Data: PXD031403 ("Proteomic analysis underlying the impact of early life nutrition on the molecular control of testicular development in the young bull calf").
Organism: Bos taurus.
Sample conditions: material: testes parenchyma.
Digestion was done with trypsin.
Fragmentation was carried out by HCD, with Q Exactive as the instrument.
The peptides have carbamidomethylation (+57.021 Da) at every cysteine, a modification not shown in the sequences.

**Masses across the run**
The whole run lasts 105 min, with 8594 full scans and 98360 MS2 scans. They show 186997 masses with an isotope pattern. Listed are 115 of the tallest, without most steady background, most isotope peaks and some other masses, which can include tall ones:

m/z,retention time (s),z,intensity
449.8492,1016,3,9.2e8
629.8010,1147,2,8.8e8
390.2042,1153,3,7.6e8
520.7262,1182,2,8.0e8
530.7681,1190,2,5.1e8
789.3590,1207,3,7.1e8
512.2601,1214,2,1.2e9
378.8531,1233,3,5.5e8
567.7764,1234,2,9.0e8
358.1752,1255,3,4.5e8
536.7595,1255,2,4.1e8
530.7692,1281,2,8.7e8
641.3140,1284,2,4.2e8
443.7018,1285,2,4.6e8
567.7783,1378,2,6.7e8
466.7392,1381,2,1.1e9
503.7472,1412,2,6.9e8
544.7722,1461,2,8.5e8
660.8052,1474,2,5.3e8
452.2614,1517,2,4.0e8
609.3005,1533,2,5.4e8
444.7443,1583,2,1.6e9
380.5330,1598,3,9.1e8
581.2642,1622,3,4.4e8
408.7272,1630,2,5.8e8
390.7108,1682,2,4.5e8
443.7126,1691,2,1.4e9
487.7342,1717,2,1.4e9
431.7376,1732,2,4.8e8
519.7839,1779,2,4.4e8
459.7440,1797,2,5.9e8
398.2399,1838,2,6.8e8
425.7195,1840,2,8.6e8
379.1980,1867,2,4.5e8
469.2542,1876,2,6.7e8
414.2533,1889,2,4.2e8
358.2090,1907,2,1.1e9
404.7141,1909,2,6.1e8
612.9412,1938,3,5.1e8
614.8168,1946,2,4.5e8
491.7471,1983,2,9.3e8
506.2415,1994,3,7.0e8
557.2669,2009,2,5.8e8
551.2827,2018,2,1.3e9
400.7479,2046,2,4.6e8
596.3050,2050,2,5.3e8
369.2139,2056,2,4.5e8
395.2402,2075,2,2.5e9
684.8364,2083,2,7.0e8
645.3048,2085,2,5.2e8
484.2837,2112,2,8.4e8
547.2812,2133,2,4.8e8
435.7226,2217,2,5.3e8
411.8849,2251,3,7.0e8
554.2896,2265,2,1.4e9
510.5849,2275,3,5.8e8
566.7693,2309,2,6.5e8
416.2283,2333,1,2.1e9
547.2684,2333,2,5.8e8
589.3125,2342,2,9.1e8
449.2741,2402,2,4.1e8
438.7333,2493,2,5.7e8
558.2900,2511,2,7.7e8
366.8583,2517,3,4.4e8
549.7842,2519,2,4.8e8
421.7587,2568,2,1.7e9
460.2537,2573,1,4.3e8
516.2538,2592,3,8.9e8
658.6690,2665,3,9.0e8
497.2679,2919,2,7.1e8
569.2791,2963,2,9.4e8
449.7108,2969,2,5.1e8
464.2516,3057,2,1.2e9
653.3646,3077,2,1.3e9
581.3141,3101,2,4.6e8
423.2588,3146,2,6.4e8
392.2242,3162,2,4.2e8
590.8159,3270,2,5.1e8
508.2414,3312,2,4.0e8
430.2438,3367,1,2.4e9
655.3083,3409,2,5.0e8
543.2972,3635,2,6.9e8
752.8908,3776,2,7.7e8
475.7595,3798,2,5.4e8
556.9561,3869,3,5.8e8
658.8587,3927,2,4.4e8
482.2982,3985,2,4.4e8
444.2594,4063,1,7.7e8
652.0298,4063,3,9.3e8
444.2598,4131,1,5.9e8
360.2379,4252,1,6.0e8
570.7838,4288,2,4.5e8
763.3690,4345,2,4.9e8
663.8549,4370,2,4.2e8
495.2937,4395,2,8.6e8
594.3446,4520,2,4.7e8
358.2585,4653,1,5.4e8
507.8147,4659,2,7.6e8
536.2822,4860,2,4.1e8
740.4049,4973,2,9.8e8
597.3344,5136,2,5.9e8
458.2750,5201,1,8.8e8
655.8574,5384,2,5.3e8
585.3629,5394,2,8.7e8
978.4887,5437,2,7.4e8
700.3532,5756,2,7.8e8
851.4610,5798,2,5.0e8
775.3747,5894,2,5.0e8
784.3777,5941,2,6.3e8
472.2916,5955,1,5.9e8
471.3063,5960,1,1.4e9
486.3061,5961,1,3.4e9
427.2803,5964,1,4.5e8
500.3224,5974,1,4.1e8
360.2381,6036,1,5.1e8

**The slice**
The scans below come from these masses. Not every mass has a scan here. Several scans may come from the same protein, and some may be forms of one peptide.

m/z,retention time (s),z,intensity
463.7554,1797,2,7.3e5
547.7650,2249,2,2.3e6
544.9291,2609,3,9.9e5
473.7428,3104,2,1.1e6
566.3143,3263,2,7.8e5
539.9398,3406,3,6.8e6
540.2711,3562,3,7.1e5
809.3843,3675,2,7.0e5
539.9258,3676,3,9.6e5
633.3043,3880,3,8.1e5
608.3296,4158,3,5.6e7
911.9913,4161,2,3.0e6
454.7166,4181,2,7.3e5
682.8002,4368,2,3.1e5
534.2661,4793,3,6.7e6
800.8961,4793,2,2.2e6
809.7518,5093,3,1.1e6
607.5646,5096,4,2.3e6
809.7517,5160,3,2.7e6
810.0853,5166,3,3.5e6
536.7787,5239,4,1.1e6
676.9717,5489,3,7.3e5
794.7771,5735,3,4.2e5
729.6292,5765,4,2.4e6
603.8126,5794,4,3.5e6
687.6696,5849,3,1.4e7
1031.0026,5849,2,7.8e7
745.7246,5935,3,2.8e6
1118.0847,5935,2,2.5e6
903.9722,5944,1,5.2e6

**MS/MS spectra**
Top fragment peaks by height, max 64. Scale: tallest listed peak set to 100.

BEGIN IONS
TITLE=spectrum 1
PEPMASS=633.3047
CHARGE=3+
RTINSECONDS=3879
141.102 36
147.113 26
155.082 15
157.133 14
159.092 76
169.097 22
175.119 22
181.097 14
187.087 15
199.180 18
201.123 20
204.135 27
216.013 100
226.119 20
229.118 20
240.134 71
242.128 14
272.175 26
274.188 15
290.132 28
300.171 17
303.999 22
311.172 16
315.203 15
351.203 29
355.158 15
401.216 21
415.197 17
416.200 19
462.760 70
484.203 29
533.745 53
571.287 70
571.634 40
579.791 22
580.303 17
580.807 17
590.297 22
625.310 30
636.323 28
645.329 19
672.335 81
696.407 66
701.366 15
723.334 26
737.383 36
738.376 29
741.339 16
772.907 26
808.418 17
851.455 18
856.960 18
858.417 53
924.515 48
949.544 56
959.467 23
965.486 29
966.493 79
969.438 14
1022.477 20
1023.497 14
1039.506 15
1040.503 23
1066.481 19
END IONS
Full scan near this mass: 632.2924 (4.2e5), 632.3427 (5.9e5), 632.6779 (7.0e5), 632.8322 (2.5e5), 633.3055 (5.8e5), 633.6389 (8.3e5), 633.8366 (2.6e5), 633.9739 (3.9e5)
Proposed sequence: EKPQEEPTTWTGYFGK
Reliability: high, 99%
Alternatives: none found
Source protein: WD repeat domain phosphoinositide-interacting protein 2 (WIPI2, A0AAA9T7B5)
Fragment ions: y1 at 147.113, immonium W at 159.092, b3-H2O++ at 169.097, y2 at 204.135, b2-H2O at 240.134, b4++ at 242.128, y3 at 351.203, int PQEE at 484.203, y5 at 571.287, y6 at 672.335, b6-H2O at 723.334, b6 at 741.339, y7 at 858.417, y8 at 959.467, b9-H2O at 1022.477, b9 at 1040.503

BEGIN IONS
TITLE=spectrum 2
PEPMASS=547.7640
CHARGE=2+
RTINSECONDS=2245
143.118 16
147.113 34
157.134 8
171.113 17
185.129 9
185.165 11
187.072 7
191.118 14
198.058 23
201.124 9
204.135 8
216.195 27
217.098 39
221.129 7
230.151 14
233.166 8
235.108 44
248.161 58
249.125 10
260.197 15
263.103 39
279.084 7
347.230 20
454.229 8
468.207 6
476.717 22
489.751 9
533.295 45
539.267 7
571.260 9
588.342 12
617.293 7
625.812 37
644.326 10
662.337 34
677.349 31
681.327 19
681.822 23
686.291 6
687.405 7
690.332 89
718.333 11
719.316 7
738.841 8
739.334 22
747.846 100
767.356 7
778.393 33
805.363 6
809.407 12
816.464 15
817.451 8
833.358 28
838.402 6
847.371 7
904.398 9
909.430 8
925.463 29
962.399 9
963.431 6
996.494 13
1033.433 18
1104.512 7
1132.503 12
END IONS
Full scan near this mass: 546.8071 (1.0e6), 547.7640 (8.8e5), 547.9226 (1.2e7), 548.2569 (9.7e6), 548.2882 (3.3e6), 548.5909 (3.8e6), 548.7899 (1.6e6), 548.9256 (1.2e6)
Proposed sequence: M(ox)MEVAAADIK
Reliability: low, 55%
Alternatives: MM(ox)EVAAADIK (very low, 35%)
Source protein: Cytosolic non-specific dipeptidase (CNDP2, Q3ZC84)
Fragment ions for the first candidate: y1 at 147.113, y2 at 260.197, b2 at 279.084, y6 at 588.342, y7 at 687.405

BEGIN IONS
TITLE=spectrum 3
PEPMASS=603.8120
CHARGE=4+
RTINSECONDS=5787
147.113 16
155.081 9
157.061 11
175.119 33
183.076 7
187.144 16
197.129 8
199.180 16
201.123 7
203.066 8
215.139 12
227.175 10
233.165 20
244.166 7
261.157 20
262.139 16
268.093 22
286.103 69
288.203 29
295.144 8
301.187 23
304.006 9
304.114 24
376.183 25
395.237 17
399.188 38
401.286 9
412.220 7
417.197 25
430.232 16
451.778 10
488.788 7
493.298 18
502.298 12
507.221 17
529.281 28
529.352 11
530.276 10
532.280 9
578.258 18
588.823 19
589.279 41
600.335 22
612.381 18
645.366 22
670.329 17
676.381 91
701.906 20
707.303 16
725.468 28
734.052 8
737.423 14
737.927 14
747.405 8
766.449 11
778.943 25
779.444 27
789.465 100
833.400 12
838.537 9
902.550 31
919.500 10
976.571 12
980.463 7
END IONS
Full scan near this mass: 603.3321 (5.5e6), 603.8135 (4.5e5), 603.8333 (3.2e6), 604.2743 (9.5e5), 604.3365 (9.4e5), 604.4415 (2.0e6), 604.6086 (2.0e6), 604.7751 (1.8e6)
Proposed sequence: LADLIERDHLLLATMEAMN(deam)GGK
Reliability: fairly high, 95%
Alternatives: none found
Source protein: Aldehyde dehydrogenase 1A1 (ALDH1A1, P48644)
Fragment ions: y1 at 147.113, y3 at 261.157, y4 at 376.183, y5 at 507.221, b9++ at 532.280, y6 at 578.258, b10++ at 588.823, b11++ at 645.366, b12++ at 701.906, y7 at 707.303, b13++ at 737.423, b13++ isotope at 737.927, b14-H2O++ at 778.943, b14-NH3++ at 779.444

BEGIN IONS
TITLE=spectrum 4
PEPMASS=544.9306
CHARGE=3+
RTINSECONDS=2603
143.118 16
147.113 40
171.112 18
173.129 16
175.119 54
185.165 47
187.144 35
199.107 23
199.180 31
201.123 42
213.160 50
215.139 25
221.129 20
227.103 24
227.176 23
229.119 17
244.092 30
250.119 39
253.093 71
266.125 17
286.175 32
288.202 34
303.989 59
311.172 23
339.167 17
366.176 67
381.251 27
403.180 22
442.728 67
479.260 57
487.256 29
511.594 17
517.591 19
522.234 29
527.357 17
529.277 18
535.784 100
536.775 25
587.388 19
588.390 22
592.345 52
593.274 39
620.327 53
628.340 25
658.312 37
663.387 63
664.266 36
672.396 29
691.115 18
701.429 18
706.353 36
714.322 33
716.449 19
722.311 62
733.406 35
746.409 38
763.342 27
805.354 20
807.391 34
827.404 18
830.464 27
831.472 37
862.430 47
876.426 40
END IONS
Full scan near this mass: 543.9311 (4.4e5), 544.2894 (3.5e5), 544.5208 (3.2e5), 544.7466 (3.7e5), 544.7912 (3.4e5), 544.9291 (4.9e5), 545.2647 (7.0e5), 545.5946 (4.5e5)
Proposed sequence: DHLLLATM(ox)EAM(ox)NGGK
Reliability: high, 99%
Alternatives: none found
Source protein: Aldehyde dehydrogenase 1A1 (ALDH1A1, P48644)
Fragment ions: y1 at 147.113, b2 at 253.093, int LAT at 286.175, b3 at 366.176, b4 at 479.260, y5 at 522.234, y6-CH4SO at 529.277, b5 at 592.345, y6 at 593.274, y7-CH4SO at 658.312, b6 at 663.387, y7 at 722.311, y8-CH4SO at 805.354

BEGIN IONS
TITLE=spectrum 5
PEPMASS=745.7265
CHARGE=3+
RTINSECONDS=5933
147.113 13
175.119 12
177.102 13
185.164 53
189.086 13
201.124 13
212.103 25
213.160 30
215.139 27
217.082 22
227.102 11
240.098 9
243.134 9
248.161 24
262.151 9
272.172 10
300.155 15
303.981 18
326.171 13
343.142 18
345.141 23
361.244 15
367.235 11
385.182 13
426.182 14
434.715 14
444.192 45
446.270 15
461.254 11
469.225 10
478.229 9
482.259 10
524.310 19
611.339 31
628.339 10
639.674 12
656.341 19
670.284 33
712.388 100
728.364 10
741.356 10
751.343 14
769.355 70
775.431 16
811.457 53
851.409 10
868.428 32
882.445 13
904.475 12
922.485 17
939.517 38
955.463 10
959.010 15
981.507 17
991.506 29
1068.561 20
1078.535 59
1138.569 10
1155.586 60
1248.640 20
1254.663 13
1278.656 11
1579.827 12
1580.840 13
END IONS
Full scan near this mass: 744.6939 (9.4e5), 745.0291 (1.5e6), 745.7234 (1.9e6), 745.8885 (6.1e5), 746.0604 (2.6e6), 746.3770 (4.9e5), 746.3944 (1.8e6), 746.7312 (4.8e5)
Proposed sequence: LVPNMTPEVVSEQVTSYLTK
Reliability: high, 99%
Alternatives: none found
Source protein: Cytosolic non-specific dipeptidase (CNDP2, Q3ZC84)
Fragment ions: y1 at 147.113, a2 at 185.164, int TS at 189.086, int VT at 201.124, int PN at 212.103, b2 at 213.160, int LT at 215.139, int SE at 217.082, int PE at 227.102, y2 at 248.161, int PEV at 326.171, int PNM at 343.142, int SEQ at 345.141, y3 at 361.244, int PNMT at 444.192, y8-H2O++ at 461.254, y4 at 524.310, y5 at 611.339, b6 at 656.341, int PNMTPE at 670.284, y6 at 712.388, y7 at 811.457, b8 at 882.445, y8-NH3 at 922.485, y8 at 939.517, b9 at 981.507, y9 at 1068.561, y10-NH3 at 1138.569, y10 at 1155.586, y11 at 1254.663, b12-H2O at 1278.656, y14 at 1579.827, y14 isotope at 1580.840

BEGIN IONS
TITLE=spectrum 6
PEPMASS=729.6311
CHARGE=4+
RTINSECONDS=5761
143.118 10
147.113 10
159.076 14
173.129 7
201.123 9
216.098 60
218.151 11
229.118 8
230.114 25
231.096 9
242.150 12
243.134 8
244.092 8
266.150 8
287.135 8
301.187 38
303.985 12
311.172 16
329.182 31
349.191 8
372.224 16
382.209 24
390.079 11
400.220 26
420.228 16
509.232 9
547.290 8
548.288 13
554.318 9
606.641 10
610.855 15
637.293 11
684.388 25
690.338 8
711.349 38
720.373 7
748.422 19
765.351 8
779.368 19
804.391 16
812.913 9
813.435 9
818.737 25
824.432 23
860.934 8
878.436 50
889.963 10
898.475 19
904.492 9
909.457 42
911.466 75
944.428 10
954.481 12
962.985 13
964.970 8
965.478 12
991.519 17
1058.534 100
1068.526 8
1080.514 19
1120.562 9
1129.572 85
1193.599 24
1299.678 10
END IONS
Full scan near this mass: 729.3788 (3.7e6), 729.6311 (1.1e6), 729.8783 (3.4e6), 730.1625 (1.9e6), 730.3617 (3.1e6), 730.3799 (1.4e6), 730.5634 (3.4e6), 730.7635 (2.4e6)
Proposed sequence: unassigned
Some peaks fit a peptide that may have been co-isolated: SAGLAFSLYQAMAK, 2+, precursor 729.38. Ions: y1 at 147.113, b2 at 159.076, b3 at 216.098, y2 at 218.151, b4 at 329.182, y3 at 349.191, b5 at 400.220, y4 at 420.228, b6 at 547.290, y5 at 548.288, y6 at 711.349, y7 at 824.432, y8 at 911.466, y9 at 1058.534, y10 at 1129.572, y12 at 1299.678

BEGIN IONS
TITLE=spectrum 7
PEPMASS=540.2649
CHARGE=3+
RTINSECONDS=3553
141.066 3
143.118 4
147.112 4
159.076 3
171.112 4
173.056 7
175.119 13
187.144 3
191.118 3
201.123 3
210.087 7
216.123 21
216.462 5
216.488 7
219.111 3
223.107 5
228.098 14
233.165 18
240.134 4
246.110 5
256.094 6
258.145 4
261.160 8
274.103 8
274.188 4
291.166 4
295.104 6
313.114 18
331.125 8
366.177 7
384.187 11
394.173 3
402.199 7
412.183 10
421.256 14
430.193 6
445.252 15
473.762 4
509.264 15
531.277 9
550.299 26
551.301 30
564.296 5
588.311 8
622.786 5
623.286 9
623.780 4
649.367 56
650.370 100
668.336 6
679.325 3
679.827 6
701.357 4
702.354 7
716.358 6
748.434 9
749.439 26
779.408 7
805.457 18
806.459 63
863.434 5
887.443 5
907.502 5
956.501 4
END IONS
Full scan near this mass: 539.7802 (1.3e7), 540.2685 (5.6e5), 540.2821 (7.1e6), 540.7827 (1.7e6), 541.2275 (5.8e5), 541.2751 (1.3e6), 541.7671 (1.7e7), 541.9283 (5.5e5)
Proposed sequence: IFIN(deam)NEWHSSVSGK
Reliability: very low, 30%
Alternatives: IFINN(deam)EWHSSVSGK (very low, 30%)
Source protein: Aldehyde dehydrogenase 1A1 (ALDH1A1, P48644), if the peptide is right
Fragment ions for the first candidate: y1 at 147.112, a2 at 233.165, b2 at 261.160, y3 at 291.166, y6 at 564.296, y11++ at 623.286, y12++ at 679.827, y7 at 701.357, y8 at 887.443

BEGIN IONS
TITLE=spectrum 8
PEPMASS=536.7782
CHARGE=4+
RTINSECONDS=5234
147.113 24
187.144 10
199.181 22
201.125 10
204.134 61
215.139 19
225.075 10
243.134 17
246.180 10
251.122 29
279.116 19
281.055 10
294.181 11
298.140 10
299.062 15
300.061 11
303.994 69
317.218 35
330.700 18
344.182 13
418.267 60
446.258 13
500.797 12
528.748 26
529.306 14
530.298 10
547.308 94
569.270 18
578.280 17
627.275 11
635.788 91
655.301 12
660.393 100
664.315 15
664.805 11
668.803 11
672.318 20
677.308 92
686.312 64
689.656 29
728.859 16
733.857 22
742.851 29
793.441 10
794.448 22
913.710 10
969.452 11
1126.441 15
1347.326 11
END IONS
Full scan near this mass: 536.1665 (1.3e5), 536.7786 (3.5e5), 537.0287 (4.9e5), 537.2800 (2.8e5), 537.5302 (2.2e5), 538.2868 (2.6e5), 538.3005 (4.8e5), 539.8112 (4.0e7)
Proposed sequence: KVCIN(deam)SEHSVDTLLETLGK
Reliability: fairly high, 85%
Alternatives: none found
Source protein: Copper transport protein ATOX1 (ATOX1, Q3T0E0)
Fragment ions: y1 at 147.113, int TL-CO at 187.144, y4-NH3++ at 201.125, y2 at 204.134, int TL at 215.139, int LE at 243.134, y3 at 317.218, y6++ at 330.700, int LET at 344.182, y4 at 418.267, b9++ at 528.748, y5 at 547.308, b10-H2O++ at 569.270, b10++ at 578.280, b11-NH3++ at 627.275, b11++ at 635.788, y6 at 660.393, b12-H2O++ at 677.308, b12++ at 686.312, b13-H2O++ at 733.857, b13++ at 742.851, b8 at 969.452

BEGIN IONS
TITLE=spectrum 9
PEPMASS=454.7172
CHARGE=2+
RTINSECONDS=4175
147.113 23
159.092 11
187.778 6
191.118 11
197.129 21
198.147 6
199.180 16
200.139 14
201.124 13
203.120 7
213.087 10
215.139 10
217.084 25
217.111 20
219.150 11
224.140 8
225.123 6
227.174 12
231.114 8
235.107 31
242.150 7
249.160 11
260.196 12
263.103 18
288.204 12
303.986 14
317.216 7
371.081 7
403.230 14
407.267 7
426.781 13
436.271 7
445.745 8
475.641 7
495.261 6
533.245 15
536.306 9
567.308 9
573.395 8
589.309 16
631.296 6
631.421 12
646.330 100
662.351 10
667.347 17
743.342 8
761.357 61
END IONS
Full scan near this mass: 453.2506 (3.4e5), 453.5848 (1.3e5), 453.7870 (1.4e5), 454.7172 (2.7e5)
Proposed sequence: FDGWDRL
Reliability: high, 99%
Alternatives: none found
Source protein: NAD-dependent protein deacetylase (SIRT3, G5E521)
Fragment ions: immonium W at 159.092, a2 at 235.107, b2 at 263.103, y2 at 288.204, y3 at 403.230, y4 at 589.309, y5 at 646.330, y6-H2O at 743.342, y6 at 761.357

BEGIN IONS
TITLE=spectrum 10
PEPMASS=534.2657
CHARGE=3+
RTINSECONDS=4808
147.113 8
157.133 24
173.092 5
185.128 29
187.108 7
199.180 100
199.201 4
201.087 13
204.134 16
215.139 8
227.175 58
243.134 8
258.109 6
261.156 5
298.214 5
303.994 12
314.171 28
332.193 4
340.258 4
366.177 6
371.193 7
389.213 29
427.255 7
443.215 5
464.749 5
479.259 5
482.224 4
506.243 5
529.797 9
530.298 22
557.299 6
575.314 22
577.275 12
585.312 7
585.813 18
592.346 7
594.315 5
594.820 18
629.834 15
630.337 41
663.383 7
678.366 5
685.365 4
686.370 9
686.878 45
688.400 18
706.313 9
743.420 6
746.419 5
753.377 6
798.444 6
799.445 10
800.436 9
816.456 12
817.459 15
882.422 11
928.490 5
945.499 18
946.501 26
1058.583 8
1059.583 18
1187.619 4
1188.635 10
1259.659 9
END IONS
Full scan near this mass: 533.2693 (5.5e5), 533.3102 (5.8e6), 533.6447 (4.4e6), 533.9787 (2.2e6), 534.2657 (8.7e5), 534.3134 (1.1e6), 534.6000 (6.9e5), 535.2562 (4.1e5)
Relative to scan 4, this peptide measures about 31.99 Da lighter. Recurring here: scan 4's b3, b4, b5, b6 and y1.
Proposed sequence: DHLLLATMEAMNGGK
Reliability: fairly high, 90%
Alternatives: none found
Source protein: Aldehyde dehydrogenase 1A1 (ALDH1A1, P48644)
Fragment ions: y1 at 147.113, y2-NH3 at 187.108, y2 at 204.134, y3 at 261.156, b6++ at 332.193, b3 at 366.177, b4 at 479.259, y5 at 506.243, y6 at 577.275, b5 at 592.346, b6 at 663.383, y7 at 706.313, b7-H2O at 746.419

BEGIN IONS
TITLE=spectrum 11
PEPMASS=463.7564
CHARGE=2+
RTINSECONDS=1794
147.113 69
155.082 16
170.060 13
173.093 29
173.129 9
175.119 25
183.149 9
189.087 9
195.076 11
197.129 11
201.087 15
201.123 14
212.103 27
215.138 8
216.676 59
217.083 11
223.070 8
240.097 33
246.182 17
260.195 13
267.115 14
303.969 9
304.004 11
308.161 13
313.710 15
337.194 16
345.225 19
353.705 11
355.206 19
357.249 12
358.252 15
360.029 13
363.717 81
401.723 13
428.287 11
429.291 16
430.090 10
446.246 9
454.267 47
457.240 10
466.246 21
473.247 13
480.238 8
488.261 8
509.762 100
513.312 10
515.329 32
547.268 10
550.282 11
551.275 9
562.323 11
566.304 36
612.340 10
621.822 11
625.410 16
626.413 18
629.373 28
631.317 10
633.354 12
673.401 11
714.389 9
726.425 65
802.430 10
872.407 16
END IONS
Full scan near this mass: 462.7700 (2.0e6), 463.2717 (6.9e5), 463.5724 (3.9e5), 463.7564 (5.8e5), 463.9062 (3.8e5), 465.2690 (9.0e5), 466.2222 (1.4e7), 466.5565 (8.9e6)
Proposed sequence: AEPNGLAVR
Reliability: high, 99%
Alternatives: none found
Source protein: non-specific serine/threonine protein kinase (WNK1, E1BN63)
Fragment ions: a2 at 173.093, y1 at 175.119, b2 at 201.087, y3 at 345.225, y7-NH3++ at 355.206, y7++ at 363.717, y5 at 515.329, y6-NH3 at 612.340, y6 at 629.373, y7 at 726.425

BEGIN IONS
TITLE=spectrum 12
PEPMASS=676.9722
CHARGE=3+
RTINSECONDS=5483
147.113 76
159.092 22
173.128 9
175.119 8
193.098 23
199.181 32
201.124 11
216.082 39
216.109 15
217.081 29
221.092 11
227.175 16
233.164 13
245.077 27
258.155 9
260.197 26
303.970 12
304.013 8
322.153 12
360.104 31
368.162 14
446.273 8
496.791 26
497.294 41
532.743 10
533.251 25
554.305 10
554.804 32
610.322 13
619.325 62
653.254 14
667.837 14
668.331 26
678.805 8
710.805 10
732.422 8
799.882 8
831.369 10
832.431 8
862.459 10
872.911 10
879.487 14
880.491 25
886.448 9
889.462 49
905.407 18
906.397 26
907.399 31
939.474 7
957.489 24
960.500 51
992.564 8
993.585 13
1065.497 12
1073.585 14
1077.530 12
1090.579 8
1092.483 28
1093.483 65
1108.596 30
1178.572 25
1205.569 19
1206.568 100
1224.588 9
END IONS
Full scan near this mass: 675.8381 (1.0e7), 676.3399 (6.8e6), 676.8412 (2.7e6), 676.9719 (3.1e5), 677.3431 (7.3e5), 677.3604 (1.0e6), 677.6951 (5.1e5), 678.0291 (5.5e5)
Proposed sequence: GYFIQPTVFSDVTDDM(ox)R with a sodium ion in place of a proton (+21.982 Da) (unlocalised)
Reliability: very low, 35%
Alternatives: none found
Source protein: Aldehyde dehydrogenase 1A1 (ALDH1A1, P48644), if the peptide is right
Fragment ions: y1 at 175.119, a2 at 193.098, b2 at 221.092, y2-CH4SO at 258.155, y2 at 322.153, b3 at 368.162, y5 at 653.254, y12-CH4SO++ at 678.805, y12++ at 710.805, y14++ at 831.369

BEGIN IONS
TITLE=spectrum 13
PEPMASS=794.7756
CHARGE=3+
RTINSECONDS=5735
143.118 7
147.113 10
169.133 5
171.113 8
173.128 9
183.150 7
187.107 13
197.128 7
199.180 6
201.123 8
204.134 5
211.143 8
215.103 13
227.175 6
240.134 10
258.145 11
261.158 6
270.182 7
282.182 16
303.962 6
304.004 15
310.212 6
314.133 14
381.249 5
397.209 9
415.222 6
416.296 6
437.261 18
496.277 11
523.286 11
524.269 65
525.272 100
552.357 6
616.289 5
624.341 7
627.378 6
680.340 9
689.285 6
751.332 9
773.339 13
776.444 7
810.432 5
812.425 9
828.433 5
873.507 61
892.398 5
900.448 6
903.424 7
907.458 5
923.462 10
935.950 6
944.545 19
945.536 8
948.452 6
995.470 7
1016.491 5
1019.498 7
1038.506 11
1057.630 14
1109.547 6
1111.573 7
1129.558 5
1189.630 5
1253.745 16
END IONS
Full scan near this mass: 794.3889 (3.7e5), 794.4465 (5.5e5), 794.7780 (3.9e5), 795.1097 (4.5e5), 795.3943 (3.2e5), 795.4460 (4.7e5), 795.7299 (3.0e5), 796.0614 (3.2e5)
Proposed sequence: DVLSVSQVTEAPVLAPTSTAGVLK
Reliability: fairly high, 90%
Alternatives: none found
Source protein: non-specific serine/threonine protein kinase (WNK1, E1BN63)
Fragment ions: y1 at 147.113, a2 at 187.107, b2 at 215.103, int GVL at 270.182, int LAP at 282.182, int PVL at 310.212, int APVL at 381.249, b4-H2O at 397.209, b4 at 415.222, y9++ at 437.261, b5-H2O at 496.277, y13++ at 627.378, y8 at 776.444, b8-H2O at 810.432, b8 at 828.433, y9 at 873.507, y10 at 944.545, y11 at 1057.630, b11-H2O at 1111.573, b11 at 1129.558, y13 at 1253.745

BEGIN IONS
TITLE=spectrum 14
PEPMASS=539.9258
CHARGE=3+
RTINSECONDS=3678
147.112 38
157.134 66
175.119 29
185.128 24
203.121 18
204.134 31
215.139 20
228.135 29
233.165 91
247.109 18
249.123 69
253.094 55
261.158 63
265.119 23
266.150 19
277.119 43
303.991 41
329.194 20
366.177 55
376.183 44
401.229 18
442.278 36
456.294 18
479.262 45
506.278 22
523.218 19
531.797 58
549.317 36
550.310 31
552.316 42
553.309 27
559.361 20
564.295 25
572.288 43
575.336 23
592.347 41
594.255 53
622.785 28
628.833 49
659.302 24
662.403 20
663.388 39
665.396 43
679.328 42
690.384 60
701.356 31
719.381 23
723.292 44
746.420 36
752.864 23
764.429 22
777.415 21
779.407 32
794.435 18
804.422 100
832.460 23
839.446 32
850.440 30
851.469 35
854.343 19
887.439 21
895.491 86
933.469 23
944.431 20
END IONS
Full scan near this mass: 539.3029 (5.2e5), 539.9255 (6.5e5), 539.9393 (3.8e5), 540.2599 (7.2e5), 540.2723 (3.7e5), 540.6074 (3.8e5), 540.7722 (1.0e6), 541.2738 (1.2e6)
Against scan 4, the neutral mass is about 15.01 Da lighter. Shared peaks include scan 4's b2, b3, b4, b5, b6 and y1.
Proposed sequence: DHLLLATMEAM(ox)N(deam)GGK
Reliability: high, 99%
Alternatives: none found
Source protein: Aldehyde dehydrogenase 1A1 (ALDH1A1, P48644)
Fragment ions: y1 at 147.112, y2 at 204.134, b2 at 253.094, y3 at 261.158, b3 at 366.177, y4 at 376.183, b4 at 479.262, y5 at 523.218, b5 at 592.347, y6 at 594.255, y7-CH4SO at 659.302, b6 at 663.388, y7 at 723.292, b7-H2O at 746.420, b7 at 764.429, y8 at 854.343

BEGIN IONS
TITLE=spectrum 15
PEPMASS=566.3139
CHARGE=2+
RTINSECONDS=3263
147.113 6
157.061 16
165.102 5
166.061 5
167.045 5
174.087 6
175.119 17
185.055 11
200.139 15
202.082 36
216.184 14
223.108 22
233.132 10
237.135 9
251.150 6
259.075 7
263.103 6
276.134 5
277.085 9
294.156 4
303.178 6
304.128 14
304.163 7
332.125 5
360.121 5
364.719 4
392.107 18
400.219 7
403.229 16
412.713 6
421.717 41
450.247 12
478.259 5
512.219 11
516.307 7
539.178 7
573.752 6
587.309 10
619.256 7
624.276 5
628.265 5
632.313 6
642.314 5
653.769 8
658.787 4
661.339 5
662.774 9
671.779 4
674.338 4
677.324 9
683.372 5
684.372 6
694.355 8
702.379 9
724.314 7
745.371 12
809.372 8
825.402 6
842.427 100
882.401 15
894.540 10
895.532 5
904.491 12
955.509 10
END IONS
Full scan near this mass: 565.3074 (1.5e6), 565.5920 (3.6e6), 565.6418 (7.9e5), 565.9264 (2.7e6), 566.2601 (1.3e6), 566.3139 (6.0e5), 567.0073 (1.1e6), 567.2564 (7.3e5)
Proposed sequence: NICALATIQK
Reliability: low, 60%
Alternatives: none found
Source protein: WD repeat domain phosphoinositide-interacting protein 2 (WIPI2, A0AAA9T7B5), if the peptide is right
Fragment ions: y1 at 147.113, a2 at 200.139, y8 at 904.491

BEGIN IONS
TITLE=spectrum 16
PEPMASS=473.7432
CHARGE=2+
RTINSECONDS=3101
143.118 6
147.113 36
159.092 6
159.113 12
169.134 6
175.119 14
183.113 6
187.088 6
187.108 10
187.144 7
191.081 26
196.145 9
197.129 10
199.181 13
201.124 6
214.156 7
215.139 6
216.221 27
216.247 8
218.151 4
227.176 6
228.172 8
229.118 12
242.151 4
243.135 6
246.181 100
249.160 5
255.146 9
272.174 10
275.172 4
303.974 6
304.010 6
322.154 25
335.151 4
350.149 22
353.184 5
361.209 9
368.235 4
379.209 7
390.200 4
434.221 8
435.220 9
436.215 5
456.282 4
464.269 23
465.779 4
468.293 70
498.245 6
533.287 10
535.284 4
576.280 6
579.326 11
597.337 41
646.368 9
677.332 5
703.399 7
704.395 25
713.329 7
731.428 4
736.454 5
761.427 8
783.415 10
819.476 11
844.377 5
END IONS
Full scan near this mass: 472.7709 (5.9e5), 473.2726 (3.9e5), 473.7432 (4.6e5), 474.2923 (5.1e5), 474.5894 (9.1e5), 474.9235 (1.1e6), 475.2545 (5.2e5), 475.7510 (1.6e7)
Proposed sequence: YWEPVPR
Reliability: high, 99%
Alternatives: none found
Source protein: Nurim (NRM, Q32LM8)
Fragment ions: immonium W at 159.092, y1 at 175.119, y2-NH3 at 255.146, y2 at 272.174, a2 at 322.154, b2 at 350.149, y4 at 468.293, y5-H2O at 579.326, y5 at 597.337, y6 at 783.415
Further peaks fit a co-eluting peptide: LQHPLGVTWDQK, 3+, precursor 474.59. Ions: y1 at 147.113, b2 at 242.151, y2 at 275.172, b3 at 379.209, y3 at 390.200, y4 at 576.280, b6 at 646.368

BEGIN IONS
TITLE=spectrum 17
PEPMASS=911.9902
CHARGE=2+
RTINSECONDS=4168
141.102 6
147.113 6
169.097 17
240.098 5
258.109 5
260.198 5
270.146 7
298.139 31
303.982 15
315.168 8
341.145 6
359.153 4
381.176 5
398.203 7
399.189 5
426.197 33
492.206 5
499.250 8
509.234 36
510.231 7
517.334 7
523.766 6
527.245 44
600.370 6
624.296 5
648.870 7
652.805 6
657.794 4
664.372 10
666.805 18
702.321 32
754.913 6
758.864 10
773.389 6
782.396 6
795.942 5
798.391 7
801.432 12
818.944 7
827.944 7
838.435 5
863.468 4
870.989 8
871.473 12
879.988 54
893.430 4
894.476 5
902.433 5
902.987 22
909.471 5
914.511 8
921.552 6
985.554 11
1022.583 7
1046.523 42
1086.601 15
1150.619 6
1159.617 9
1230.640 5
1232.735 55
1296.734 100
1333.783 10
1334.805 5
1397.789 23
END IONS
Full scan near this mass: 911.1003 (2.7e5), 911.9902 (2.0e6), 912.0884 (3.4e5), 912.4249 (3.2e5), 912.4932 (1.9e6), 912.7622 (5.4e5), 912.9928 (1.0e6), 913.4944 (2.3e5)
Proposed sequence: PAEQTPLTALHM(ox)GSLIK
Reliability: high, 99%
Alternatives: none found
Source protein: Aldehyde dehydrogenase 1A1 (ALDH1A1, P48644)
Fragment ions: a2 at 141.102, y1 at 147.113, b2 at 169.097, int EQ-H2O at 240.098, int EQ at 258.109, y2 at 260.198, a3 at 270.146, b3 at 298.139, int EQT-H2O at 341.145, int EQT at 359.153, a4 at 398.203, b4 at 426.197, a5 at 499.250, b5-H2O at 509.234, y5 at 517.334, b5 at 527.245, y6-CH4SO at 600.370, b6 at 624.296, y12++ at 648.870, y6 at 664.372, y14-NH3++ at 754.913, b15-H2O++ at 773.389, b15++ at 782.396, y15-CH4SO++ at 795.942, y7 at 801.432, y15-H2O++ at 818.944, y15++ at 827.944, b8 at 838.435, y16++ at 863.468, parent-CH4SO++ at 879.988, parent-H2O++ at 902.987, b9 at 909.471, y8 at 914.511, y9-CH4SO at 921.552, y9 at 985.554, y10 at 1086.601, b11 at 1159.617, y12-CH4SO at 1232.735, y12 at 1296.734, y13-CH4SO at 1333.783, y13 at 1397.789

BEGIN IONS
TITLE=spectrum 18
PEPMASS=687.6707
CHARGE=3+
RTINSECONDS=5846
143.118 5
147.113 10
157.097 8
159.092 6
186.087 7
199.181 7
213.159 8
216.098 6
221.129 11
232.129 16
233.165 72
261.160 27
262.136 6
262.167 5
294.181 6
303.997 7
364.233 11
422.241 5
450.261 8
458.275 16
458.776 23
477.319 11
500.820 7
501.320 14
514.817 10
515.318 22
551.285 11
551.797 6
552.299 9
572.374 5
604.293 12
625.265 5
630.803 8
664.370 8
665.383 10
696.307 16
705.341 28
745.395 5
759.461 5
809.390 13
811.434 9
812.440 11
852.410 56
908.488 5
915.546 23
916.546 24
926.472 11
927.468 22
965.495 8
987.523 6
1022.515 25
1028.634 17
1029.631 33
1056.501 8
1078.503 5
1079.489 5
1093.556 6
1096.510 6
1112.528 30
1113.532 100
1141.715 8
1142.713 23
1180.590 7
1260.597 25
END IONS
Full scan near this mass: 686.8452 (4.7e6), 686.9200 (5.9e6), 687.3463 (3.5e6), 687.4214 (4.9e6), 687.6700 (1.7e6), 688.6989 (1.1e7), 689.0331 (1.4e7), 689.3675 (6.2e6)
Proposed sequence: ANNTFYGLSAGIFTNDIDK
Reliability: high, 99%
Alternatives: none found
Source protein: Aldehyde dehydrogenase 1A1 (ALDH1A1, P48644)
Fragment ions: y1 at 147.113, b2 at 186.087, y5 at 604.293, y6 at 705.341, y7 at 852.410, y8 at 965.495, y9 at 1022.515, b11-H2O at 1078.503, b11-NH3 at 1079.489, y10 at 1093.556, b11 at 1096.510, y11 at 1180.590
Further peaks fit a co-eluting peptide: IFGEDFIEQFK, 2+, precursor 686.85. Ions: b2 at 261.160, y2 at 294.181, y3 at 422.241, y4 at 551.285, y5 at 664.370, y6 at 811.434, y9 at 1112.528

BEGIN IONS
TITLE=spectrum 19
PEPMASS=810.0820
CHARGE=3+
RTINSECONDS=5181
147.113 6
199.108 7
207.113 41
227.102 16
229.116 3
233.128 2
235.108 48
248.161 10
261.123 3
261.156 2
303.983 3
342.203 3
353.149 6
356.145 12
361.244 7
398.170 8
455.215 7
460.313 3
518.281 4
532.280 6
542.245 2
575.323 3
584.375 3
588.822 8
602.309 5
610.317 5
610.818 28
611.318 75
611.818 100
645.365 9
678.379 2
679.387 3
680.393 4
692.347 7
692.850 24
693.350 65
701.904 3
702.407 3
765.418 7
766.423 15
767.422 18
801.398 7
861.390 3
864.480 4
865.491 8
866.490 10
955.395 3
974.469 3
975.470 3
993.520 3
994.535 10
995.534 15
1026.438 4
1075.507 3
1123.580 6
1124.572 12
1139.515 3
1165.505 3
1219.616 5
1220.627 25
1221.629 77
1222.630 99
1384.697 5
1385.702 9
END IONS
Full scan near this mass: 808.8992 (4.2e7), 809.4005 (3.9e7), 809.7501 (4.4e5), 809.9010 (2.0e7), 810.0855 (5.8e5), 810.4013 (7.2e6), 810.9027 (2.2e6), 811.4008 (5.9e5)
Proposed sequence: no confident match

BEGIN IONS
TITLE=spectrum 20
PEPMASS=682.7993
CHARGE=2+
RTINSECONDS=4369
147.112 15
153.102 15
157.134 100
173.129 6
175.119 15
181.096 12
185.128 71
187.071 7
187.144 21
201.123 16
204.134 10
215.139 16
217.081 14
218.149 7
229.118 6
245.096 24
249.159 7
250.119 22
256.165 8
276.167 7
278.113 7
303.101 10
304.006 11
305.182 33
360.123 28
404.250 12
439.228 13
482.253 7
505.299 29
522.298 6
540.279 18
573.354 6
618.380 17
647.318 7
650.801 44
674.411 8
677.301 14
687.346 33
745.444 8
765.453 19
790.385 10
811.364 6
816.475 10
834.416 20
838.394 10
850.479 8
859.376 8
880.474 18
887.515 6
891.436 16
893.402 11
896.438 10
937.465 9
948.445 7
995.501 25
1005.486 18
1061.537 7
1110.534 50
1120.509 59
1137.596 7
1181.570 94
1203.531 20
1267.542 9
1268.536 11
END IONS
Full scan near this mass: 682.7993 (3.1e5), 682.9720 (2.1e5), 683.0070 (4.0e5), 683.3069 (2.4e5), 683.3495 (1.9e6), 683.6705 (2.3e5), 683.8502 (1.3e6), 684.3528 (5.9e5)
Proposed sequence: PM(ox)DGNFFTYTR
Reliability: fairly high, 95%
Alternatives: P(ox)MDGNFFTYTR (very low, 5%)
Source protein: Aldehyde dehydrogenase 1A1 (ALDH1A1, P48644)
Fragment ions for the first candidate: y1 at 175.119, b2-CH4SO at 181.096, b2 at 245.096, y2 at 276.167, b3 at 360.123, y3 at 439.228, y4 at 540.279, parent-CH4SO++ at 650.801, y5 at 687.346, y6 at 834.416, y8 at 1005.486, y9 at 1120.509, y10 at 1267.542, y10 isotope at 1268.536

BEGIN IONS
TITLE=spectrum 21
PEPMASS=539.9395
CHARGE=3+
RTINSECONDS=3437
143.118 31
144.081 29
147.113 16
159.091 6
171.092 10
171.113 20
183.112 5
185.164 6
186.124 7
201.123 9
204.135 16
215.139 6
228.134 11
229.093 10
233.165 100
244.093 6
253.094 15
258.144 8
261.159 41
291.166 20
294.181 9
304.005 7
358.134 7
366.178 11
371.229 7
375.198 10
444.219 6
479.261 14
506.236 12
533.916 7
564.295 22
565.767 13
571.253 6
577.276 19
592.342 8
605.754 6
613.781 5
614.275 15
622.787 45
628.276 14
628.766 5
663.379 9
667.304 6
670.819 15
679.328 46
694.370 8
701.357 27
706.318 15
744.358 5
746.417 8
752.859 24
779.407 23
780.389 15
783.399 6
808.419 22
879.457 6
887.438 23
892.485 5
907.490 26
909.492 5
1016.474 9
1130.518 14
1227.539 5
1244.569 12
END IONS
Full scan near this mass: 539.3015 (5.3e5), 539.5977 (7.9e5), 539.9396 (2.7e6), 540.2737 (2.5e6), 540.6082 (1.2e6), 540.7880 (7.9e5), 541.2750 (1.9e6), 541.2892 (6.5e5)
Proposed sequence: IFINNEWHSSVSGK
Reliability: high, 99%
Alternatives: none found
Source protein: Aldehyde dehydrogenase 1A1 (ALDH1A1, P48644)
Fragment ions: y1 at 147.113, immonium W at 159.091, y2-H2O at 186.124, y2 at 204.135, int IN at 228.134, int NN at 229.093, a2 at 233.165, int NE at 244.093, b2 at 261.159, y3 at 291.166, int NNE at 358.134, y8++ at 444.219, y6 at 564.295, y10++ at 565.767, y11-H2O++ at 613.781, y11-NH3++ at 614.275, y11++ at 622.787, y12-NH3++ at 670.819, y12++ at 679.328, y7 at 701.357, y13-NH3++ at 744.358, y13++ at 752.859, y8 at 887.438, y9 at 1016.474, y10 at 1130.518, y11-NH3 at 1227.539, y11 at 1244.569

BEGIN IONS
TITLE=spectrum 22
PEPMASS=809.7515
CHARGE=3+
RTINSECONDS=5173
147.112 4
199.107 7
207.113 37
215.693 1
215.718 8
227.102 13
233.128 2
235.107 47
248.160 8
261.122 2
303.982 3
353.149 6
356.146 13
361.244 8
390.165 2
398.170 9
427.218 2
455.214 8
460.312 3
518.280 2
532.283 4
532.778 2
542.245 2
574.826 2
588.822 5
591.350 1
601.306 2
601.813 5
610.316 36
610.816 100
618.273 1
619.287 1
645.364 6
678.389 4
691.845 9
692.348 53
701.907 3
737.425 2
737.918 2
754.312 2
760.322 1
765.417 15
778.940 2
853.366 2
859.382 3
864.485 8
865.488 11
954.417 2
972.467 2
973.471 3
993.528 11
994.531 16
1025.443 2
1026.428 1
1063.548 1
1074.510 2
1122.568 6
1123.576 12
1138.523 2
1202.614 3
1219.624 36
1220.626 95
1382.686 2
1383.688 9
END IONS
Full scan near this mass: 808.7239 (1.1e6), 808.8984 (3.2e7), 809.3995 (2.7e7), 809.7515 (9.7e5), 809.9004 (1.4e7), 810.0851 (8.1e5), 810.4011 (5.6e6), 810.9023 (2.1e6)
Against scan 3, this peptide measures about 15.01 Da heavier. The peaks in common include that scan's b9++, b10++, b11++, b12++, b13++ and y1.
Proposed sequence: LADLIERDHLLLATM(ox)EAMNGGK
Reliability: low, 55%
Alternatives: LADLIERDHLLLATMEAM(ox)NGGK (very low, 30%)
Source protein: Aldehyde dehydrogenase 1A1 (ALDH1A1, P48644)
Fragment ions for the first candidate: y1 at 147.112, b9++ at 532.283, b10++ at 588.822, b11++ at 645.364, b12++ at 701.907, b13++ at 737.425, b14-H2O++ at 778.940, y8 at 853.366, y9 at 954.417, y10 at 1025.443, b9 at 1063.548, y11 at 1138.523
Further peaks fit a co-eluting peptide: SFYPEEVSSMVLTK, 2+, precursor 808.90. Ions: b2 at 235.107, y2 at 248.160, y3 at 361.244, b3 at 398.170, y4 at 460.312, y5 at 591.350, y6 at 678.389, y7 at 765.417, y8 at 864.485, y9 at 993.528, y10 at 1122.568, y11 at 1219.624, y12 at 1382.686

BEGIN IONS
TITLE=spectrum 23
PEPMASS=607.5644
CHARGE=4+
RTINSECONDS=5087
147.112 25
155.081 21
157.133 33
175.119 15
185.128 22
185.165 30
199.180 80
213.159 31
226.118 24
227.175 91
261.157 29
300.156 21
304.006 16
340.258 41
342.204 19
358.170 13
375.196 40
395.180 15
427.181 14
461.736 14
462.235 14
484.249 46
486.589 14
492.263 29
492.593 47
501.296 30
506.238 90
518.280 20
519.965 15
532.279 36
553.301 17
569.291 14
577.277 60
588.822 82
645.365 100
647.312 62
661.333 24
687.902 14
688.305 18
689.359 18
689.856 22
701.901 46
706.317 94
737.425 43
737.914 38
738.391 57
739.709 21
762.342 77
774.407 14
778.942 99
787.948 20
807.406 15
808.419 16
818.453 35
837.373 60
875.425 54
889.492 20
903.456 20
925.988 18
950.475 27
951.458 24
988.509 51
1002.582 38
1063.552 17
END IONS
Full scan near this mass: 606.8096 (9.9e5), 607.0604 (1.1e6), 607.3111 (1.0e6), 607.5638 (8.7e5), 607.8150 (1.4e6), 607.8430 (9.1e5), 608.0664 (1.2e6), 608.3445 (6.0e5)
Against scan 3, the neutral mass is about 15.01 Da heavier. Shared peaks include scan 3's b9++, b10++, b11++, b12++, b13++, y1 and y3.
Proposed sequence: LADLIERDHLLLATM(ox)EAMNGGK
Reliability: high, 99%
Alternatives: none found
Source protein: Aldehyde dehydrogenase 1A1 (ALDH1A1, P48644)
Fragment ions: y1 at 147.112, a2 at 157.133, b2 at 185.128, y3 at 261.157, b3 at 300.156, int DLI at 342.204, y4-NH3 at 358.170, y4 at 375.196, y8-CH4SO++ at 395.180, y8++ at 427.181, y5 at 506.238, b9++ at 532.279, y6 at 577.277, b10++ at 588.822, b11++ at 645.365, y7-H2O at 688.305, b12++ at 701.901, y7 at 706.317, b13++ at 737.425, b14-H2O++ at 778.942, b14++ at 787.948, b16++ at 925.988, y17++ at 951.458, b9 at 1063.552
Further peaks fit a co-eluting peptide: LLLLDYPPDR, 2+, precursor 607.84. Ions: y1 at 175.119, b2 at 227.175, b3 at 340.258, y4 at 484.249, y5 at 647.312, y6 at 762.342, y7 at 875.425, y8 at 988.509

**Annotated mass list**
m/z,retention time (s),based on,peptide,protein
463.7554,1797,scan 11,AEPNGLAVR,WNK1
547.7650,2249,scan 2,M(ox)MEVAAADIK (site uncertain),CNDP2
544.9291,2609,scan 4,DHLLLATM(ox)EAM(ox)NGGK,ALDH1A1
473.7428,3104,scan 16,YWEPVPR,NRM
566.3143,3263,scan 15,NICALATIQK (uncertain),"WIPI2, if the peptide is right"
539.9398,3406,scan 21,IFINNEWHSSVSGK,ALDH1A1
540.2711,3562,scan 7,IFIN(deam)NEWHSSVSGK (only a guess),"ALDH1A1, if the peptide is right"
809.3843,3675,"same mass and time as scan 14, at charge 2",DHLLLATMEAM(ox)N(deam)GGK,ALDH1A1
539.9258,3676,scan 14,DHLLLATMEAM(ox)N(deam)GGK,ALDH1A1
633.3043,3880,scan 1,EKPQEEPTTWTGYFGK,WIPI2
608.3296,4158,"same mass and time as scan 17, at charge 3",PAEQTPLTALHM(ox)GSLIK,ALDH1A1
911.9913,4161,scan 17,PAEQTPLTALHM(ox)GSLIK,ALDH1A1
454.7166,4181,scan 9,FDGWDRL,SIRT3
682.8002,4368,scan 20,PM(ox)DGNFFTYTR (site uncertain),ALDH1A1
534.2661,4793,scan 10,DHLLLATMEAMNGGK,ALDH1A1
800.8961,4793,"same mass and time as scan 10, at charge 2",DHLLLATMEAMNGGK,ALDH1A1
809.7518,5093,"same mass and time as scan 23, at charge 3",LADLIERDHLLLATM(ox)EAMNGGK,ALDH1A1
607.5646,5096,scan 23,LADLIERDHLLLATM(ox)EAMNGGK,ALDH1A1
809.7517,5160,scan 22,LADLIERDHLLLATM(ox)EAMNGGK (site uncertain),ALDH1A1
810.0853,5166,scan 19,not assigned,-
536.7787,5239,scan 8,KVCIN(deam)SEHSVDTLLETLGK,ATOX1
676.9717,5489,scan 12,GYFIQPTVFSDVTDDM(ox)R with a sodium ion in place of a proton (+21.982 Da) (unlocalised) (only a guess),"ALDH1A1, if the peptide is right"
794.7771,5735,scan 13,DVLSVSQVTEAPVLAPTSTAGVLK,WNK1
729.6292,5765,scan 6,not assigned,-
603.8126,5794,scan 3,LADLIERDHLLLATMEAMN(deam)GGK,ALDH1A1
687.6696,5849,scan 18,ANNTFYGLSAGIFTNDIDK,ALDH1A1
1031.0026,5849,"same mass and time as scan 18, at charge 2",ANNTFYGLSAGIFTNDIDK,ALDH1A1
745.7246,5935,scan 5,LVPNMTPEVVSEQVTSYLTK,CNDP2
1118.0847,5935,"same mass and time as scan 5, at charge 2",LVPNMTPEVVSEQVTSYLTK,CNDP2
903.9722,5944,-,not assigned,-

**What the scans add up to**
- Scans 2 and 5: 2 peptides of Cytosolic non-specific dipeptidase (CNDP2, Q3ZC84). These scans cover residues 44-53 and 344-363 of its 475 residues.
- Scans 3, 4, 10, 14, 17, 18, 20, 21, 22 and 23: 6 peptides of Aldehyde dehydrogenase 1A1 (ALDH1A1, P48644). These scans cover residues 23-36, 92-113, 146-156, 194-210 and 421-439 of its 501 residues. Scans 7 and 12 may belong here too.
- Scans 11 and 13: 2 peptides of non-specific serine/threonine protein kinase (WNK1, E1BN63). These scans cover residues 1836-1859 and 1910-1918 of its 2379 residues.